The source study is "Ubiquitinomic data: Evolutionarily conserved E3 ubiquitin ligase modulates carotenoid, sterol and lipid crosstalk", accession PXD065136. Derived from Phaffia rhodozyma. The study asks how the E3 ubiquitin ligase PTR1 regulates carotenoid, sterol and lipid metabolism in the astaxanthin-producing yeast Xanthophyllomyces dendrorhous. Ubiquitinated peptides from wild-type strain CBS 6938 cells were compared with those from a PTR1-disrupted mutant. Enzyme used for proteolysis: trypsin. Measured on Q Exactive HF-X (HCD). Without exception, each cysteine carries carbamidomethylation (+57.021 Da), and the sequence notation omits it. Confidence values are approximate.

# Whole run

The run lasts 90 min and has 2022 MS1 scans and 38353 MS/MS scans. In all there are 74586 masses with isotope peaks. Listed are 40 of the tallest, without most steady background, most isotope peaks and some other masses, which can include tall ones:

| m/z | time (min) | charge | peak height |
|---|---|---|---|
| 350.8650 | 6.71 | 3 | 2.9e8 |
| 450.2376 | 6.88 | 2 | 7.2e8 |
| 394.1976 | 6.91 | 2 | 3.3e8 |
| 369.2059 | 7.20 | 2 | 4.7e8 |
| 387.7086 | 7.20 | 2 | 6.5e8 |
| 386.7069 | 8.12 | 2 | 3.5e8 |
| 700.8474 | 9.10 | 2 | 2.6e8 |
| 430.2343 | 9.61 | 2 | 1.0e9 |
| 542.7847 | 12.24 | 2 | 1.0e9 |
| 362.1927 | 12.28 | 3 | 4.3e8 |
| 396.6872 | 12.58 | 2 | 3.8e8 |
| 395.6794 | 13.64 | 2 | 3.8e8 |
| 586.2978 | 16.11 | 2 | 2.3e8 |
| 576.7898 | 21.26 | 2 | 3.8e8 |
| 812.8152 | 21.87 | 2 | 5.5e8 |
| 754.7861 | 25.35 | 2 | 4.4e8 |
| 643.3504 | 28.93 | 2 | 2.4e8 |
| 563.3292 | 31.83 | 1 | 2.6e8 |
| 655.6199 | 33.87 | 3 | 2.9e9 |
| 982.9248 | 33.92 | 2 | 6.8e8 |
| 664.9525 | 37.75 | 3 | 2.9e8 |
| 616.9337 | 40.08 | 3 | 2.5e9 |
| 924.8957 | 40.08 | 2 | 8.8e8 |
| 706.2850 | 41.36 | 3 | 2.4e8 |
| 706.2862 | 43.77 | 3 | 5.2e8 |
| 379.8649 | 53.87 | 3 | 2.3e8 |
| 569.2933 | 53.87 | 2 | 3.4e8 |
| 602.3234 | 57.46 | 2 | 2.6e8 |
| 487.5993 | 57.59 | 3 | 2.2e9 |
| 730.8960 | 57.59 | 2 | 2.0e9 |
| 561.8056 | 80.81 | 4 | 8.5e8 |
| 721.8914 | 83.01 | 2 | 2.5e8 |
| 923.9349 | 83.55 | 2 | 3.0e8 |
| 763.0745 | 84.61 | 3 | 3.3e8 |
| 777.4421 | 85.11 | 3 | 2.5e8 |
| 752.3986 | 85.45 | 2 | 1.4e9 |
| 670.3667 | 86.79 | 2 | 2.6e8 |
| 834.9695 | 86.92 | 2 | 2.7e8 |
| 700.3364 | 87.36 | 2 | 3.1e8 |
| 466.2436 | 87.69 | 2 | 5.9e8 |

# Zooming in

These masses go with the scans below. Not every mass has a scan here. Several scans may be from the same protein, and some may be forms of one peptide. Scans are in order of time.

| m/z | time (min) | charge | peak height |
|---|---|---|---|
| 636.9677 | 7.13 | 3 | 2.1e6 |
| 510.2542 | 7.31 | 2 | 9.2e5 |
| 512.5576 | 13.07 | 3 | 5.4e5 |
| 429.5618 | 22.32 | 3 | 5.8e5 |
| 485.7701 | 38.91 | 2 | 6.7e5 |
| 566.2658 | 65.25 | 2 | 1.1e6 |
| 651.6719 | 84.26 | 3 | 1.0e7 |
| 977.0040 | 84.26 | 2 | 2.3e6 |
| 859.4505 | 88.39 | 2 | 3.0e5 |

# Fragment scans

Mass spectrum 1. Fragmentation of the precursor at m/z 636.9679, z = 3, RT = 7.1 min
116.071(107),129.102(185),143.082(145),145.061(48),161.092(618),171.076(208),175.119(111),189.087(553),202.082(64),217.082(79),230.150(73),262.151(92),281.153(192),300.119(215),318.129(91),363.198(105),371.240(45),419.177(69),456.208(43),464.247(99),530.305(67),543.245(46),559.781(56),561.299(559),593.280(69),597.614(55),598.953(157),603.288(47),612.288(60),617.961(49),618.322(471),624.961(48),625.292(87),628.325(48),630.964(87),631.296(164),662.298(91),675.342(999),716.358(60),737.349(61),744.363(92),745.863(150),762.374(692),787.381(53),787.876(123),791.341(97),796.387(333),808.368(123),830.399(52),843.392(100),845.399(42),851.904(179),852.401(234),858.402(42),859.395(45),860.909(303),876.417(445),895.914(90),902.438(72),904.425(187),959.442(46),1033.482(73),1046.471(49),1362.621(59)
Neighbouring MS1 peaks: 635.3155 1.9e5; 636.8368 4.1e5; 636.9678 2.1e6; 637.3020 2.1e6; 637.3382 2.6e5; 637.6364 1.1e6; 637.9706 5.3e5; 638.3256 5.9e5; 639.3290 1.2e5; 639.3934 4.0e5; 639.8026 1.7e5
Labelled peaks: 175.12 is y(1) +R, 262.15 is y(2) +S, 363.20 is y(3) +T, 464.25 is y(4) +T, 561.30 is y(5) +P, 281.15 is y(5)^2+, 618.32 is y(6) +G, 675.34 is y(7) +G, 762.37 is y(8) +S, 876.42 is y(9) +N, 559.78 is y(10)^2+ +K[+114.0429], 1362.62 is y(12) +DE, 745.86 is y(13)^2+ +K, 796.39 is y(14)^2+ +T, 860.91 is y(15)^2+ +E, 904.43 is y(16)^2+ +S, 603.29 is y(16)^3+, 189.09 is b(2) +TS, 318.13 is b(3) +E, 419.18 is b(4) +T, 662.30 is b(6) +KD, 791.34 is b(7) +E, 1033.48 is b(8) +K[+114.0429], 744.36 is y(8)-18, 858.40 is y(9)-18, 859.40 is y(9)-17, 737.35 is y(13)-17^2+, 787.38 is y(14)-18^2+, 787.88 is y(14)-17^2+, 851.90 is y(15)-18^2+, 852.40 is y(15)-17^2+, 895.91 is y(16)-17^2+, 171.08 is b(2)-18, 300.12 is b(3)-18, 161.09 is a(2), 630.96 is precursor-18^3+, 631.30 is precursor-17^3+, 145.06 is internal SG, 202.08 is internal NS, 217.08 is internal SE, 230.15 is internal TK
Top hit: TSETKDEK[+114.0429]NSGGPTTSR (very high, 99%)
From: Threonine/serine exporter-like N-terminal domain-containing protein (A0A0F7STV9, Phaffia rhodozyma)

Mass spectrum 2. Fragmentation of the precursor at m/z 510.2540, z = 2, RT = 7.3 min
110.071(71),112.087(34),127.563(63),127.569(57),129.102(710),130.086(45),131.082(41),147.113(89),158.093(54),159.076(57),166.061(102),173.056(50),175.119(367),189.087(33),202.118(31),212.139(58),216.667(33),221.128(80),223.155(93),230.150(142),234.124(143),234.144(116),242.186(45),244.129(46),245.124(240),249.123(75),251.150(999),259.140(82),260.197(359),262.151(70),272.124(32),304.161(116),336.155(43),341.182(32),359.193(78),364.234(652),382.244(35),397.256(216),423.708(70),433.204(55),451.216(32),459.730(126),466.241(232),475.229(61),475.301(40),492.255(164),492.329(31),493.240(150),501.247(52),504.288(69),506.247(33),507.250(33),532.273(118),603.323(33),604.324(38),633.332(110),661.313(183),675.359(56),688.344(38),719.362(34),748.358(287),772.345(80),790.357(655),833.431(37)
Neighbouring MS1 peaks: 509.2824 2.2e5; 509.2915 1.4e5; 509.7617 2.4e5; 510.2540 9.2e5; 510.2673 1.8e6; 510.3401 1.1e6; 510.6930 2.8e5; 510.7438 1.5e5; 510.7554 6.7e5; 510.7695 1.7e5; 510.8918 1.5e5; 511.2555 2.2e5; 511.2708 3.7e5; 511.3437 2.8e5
Labelled peaks: 175.12 is y(1) +R, 304.16 is y(2) +E, 433.20 is y(3) +E, 532.27 is y(4) +V, 661.31 is y(5) +E, 790.36 is y(6) +E, 459.73 is y(7)^2+ +K, 230.15 is b(2) +TK, 359.19 is b(3) +E, 158.09 is y(1)-17, 772.35 is y(6)-18, 451.22 is y(7)-17^2+, 212.14 is b(2)-18, 341.18 is b(3)-18, 501.25 is precursor-18^2+, 112.09 is imm R-17
Top hit: TKEEVEER (very high, 99%)
From: Ribosomal protein l2 (A0A0F7SVE6, Phaffia rhodozyma)

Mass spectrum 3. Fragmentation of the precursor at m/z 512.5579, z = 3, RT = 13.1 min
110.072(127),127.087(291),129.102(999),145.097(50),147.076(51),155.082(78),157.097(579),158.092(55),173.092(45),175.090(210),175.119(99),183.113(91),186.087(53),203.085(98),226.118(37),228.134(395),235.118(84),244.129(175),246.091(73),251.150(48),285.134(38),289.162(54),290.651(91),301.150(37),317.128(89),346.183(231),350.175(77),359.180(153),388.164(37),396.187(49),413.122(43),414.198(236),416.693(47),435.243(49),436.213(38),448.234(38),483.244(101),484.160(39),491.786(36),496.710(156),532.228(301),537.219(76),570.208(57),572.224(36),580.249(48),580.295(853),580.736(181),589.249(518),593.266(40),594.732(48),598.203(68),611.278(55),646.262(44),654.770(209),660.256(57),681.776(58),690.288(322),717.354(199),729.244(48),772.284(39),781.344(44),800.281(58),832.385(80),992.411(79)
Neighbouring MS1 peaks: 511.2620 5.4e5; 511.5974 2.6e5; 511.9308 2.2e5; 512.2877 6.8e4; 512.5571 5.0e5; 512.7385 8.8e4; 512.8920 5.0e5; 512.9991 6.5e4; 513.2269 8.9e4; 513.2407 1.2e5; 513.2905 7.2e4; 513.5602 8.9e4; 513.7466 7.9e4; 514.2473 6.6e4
Labelled peaks: 175.12 is y(1) +R, 289.16 is y(3) +GG, 346.18 is y(4) +G, 483.24 is y(5) +H, 580.30 is y(6) +P, 290.65 is y(6)^2+, 717.35 is y(7) +H, 832.39 is y(8) +D, 416.69 is y(8)^2+, 992.41 is y(9) +C, 496.71 is y(9)^2+, 532.23 is y(10)^2+ +A, 589.25 is y(11)^2+ +N, 654.77 is y(12)^2+ +M, 690.29 is y(13)^2+ +A, 157.10 is b(2) +GV, 228.13 is b(3) +A, 158.09 is y(1)-17, 580.25 is y(11)-18^2+, 580.74 is y(11)-17^2+, 646.26 is y(12)-17^2+, 681.78 is y(13)-17^2+, 129.10 is a(2), 175.09 is internal AM-28, 186.09 is internal NA, 203.09 is internal AM, 235.12 is internal HP, 246.09 is internal MN, 317.13 is internal AMN, 388.16 is internal AMNA, 413.12 is internal CDH, 484.16 is internal ACDH, 110.07 is imm H
Top hit: GVAMNACDHPHGGGR (very high, 99%)
From: Ribosomal protein l2 (A0A0F7SVE6, Phaffia rhodozyma)

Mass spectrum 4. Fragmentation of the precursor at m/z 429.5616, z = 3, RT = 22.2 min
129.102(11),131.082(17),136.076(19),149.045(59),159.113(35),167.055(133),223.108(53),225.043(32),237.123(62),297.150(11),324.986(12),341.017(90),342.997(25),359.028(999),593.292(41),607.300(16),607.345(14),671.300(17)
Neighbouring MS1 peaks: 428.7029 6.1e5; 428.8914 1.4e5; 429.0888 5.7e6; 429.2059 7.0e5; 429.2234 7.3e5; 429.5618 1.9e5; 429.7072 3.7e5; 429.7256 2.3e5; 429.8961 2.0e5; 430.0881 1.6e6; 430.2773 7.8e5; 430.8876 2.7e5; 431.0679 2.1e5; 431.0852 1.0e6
Labelled peaks: 129.10 is y(1)-18, 131.08 is a(2)
Top hit: SAGTTGSILSHQK (low, 60%)
From: Ribosomal protein l2 (A0A0F7SVE6, Phaffia rhodozyma), if the peptide is right

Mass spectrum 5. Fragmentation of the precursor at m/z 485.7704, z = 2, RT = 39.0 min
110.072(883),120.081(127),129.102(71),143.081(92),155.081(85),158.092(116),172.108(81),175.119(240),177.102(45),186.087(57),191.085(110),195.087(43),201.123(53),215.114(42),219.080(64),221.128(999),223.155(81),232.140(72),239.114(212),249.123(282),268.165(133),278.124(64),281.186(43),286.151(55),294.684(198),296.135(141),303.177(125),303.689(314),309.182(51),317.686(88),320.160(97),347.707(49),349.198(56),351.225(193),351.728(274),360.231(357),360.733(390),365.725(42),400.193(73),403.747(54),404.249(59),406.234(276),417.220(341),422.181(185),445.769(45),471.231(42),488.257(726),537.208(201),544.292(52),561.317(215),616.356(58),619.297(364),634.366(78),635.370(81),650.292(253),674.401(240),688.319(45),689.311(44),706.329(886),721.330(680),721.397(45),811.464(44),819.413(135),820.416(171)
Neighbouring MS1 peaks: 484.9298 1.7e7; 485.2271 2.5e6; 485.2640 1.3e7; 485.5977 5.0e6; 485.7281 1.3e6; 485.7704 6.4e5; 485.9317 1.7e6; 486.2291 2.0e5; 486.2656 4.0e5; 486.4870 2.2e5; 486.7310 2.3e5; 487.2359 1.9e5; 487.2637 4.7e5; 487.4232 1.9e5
Labelled peaks: 175.12 is y(1) +R, 561.32 is y(4) +CLL, 674.40 is y(5) +I, 811.46 is y(6) +H, 406.23 is y(6)^2+, 296.14 is b(3) +SAH, 158.09 is y(1)-17, 544.29 is y(4)-17, 278.12 is b(3)-18, 110.07 is imm H
Top hit: SAHICLLR picked at isotope +1 (moderate, 65%)
From: Ribosomal protein l2 (A0A0F7SVE6, Phaffia rhodozyma), if the peptide is right

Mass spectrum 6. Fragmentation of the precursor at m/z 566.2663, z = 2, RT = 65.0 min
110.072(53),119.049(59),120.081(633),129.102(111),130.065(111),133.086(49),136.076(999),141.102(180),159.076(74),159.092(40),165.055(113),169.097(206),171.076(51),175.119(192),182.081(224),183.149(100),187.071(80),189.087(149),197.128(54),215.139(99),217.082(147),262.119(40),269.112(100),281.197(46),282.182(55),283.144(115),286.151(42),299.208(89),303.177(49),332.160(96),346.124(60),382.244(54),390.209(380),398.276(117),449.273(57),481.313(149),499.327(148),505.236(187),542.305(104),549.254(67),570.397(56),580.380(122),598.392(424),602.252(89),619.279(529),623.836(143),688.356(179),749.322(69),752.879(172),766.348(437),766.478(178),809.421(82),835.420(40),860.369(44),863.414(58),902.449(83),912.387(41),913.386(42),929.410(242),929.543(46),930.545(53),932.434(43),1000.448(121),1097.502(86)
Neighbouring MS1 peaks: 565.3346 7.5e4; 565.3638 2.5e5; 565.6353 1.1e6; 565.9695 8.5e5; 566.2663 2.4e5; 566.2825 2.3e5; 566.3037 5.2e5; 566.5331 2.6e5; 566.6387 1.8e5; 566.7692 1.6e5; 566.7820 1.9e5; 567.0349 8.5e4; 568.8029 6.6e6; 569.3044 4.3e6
Labelled peaks: 182.08 is y(1) +Y, 269.11 is y(2) +S, 860.37 is y(8), 159.08 is b(2) +TG, 863.41 is b(9), 932.43 is b(10)-18, 835.42 is a(9), 110.07 is imm H, 136.08 is imm Y, 159.09 is imm W
Top hit: TGLGPHGGWSY (low, 60%)
From: Ribosomal protein l2 (A0A0F7SVE6, Phaffia rhodozyma), if the peptide is right

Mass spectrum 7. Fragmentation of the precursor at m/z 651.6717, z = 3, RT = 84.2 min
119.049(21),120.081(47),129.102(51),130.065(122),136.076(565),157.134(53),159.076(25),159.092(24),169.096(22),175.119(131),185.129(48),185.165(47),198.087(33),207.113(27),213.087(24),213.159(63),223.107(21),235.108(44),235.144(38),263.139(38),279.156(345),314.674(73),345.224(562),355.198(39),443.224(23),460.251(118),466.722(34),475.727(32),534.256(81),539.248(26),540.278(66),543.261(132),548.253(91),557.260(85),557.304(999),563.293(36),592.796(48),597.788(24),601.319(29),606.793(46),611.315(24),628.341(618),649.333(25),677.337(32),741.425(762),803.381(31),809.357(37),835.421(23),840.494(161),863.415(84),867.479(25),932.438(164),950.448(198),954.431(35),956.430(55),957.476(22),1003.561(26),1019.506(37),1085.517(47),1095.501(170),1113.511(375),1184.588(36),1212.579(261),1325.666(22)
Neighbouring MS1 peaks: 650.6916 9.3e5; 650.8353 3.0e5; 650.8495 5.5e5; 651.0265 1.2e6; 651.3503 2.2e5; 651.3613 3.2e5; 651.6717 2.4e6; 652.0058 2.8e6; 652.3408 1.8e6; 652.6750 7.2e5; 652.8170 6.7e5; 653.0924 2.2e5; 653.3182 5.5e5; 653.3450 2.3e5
Labelled peaks: 175.12 is y(1) +R, 345.22 is y(3) +GI, 460.25 is y(4) +D, 557.30 is y(5) +P, 279.16 is y(5)^2+, 628.34 is y(6) +A, 314.67 is y(6)^2+, 741.43 is y(7) +L, 840.49 is y(8) +V, 1003.56 is y(9) +Y, 159.08 is b(2) +TG, 563.29 is b(6), 677.34 is b(8) +GG, 863.42 is b(9) +W, 950.45 is b(10) +S, 475.73 is b(10)^2+, 1113.51 is b(11) +Y, 557.26 is b(11)^2+, 1212.58 is b(12) +V, 606.79 is b(12)^2+, 1325.67 is b(13) +L, 443.22 is y(4)-17, 540.28 is y(5)-17, 611.32 is y(6)-17, 932.44 is b(10)-18, 466.72 is b(10)-18^2+, 1095.50 is b(11)-18, 548.25 is b(11)-18^2+, 597.79 is b(12)-18^2+, 835.42 is a(9), 1085.52 is a(11), 1184.59 is a(12), 157.13 is internal LA-28, 169.10 is internal AP, 185.13 is internal LA, 185.17 is internal VL-28, 213.09 is internal PD, 213.16 is internal VL, 235.14 is internal YV-28, 263.14 is internal YV, 136.08 is imm Y, 159.09 is imm W
Top hit: TGLGPHGGWSYVLAPDGIR (very high, 99%)
From: Ribosomal protein l2 (A0A0F7SVE6, Phaffia rhodozyma)

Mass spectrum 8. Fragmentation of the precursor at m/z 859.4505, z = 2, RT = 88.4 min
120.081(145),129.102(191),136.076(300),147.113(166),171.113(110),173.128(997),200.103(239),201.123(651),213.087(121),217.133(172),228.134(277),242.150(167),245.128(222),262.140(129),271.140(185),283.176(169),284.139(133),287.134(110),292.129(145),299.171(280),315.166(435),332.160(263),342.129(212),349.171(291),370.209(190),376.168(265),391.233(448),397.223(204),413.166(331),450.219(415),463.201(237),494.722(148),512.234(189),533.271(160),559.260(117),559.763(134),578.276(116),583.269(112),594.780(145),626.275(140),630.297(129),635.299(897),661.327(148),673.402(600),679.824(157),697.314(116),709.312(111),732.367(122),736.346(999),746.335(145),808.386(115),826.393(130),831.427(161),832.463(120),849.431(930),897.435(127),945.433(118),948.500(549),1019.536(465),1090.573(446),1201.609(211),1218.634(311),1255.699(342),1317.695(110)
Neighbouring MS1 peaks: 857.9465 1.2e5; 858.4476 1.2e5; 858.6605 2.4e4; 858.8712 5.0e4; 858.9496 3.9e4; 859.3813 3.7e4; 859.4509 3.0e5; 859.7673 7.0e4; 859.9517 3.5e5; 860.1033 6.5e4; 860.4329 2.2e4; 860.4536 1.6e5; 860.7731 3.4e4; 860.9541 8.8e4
Labelled peaks: 147.11 is y(1) +K, 391.23 is y(3) +PF, 673.40 is y(6) +PGK, 1255.70 is y(10), 376.17 is b(3) +MPF, 463.20 is b(4) +S, 746.34 is b(6) +PW, 129.10 is y(1)-18, 120.08 is imm F
Top hit: MPFSPWLWPGKPFK (high, 90%)
From: Ribosomal protein l2 (A0A0F7SVE6, Phaffia rhodozyma)

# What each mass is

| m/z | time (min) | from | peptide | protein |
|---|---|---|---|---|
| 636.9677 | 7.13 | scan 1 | TSETKDEK[+114.0429]NSGGPTTSR | Threonine/serine exporter-like N-terminal domain-containing protein (A0A0F7STV9) |
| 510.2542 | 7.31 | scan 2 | TKEEVEER | Ribosomal protein l2 (A0A0F7SVE6) |
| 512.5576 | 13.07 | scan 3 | GVAMNACDHPHGGGR | Ribosomal protein l2 (A0A0F7SVE6) |
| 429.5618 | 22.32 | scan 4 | SAGTTGSILSHQK (uncertain) | Ribosomal protein l2 (A0A0F7SVE6), if the peptide is right |
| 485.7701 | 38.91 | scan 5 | SAHICLLR picked at isotope +1 (uncertain) | Ribosomal protein l2 (A0A0F7SVE6), if the peptide is right |
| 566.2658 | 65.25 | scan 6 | TGLGPHGGWSY (uncertain) | Ribosomal protein l2 (A0A0F7SVE6), if the peptide is right |
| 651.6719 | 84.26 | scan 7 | TGLGPHGGWSYVLAPDGIR | Ribosomal protein l2 (A0A0F7SVE6) |
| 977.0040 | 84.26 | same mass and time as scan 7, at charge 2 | TGLGPHGGWSYVLAPDGIR | Ribosomal protein l2 (A0A0F7SVE6) |
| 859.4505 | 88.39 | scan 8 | MPFSPWLWPGKPFK | Ribosomal protein l2 (A0A0F7SVE6) |

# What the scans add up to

- Scans 2, 3, 7 and 8: 4 peptides of Ribosomal protein l2 (A0A0F7SVE6, Phaffia rhodozyma). These scans cover residues 143-156, 222-240, 268-275 and 498-512 of its 566 residues. Scans 4, 5 and 6 may belong here too.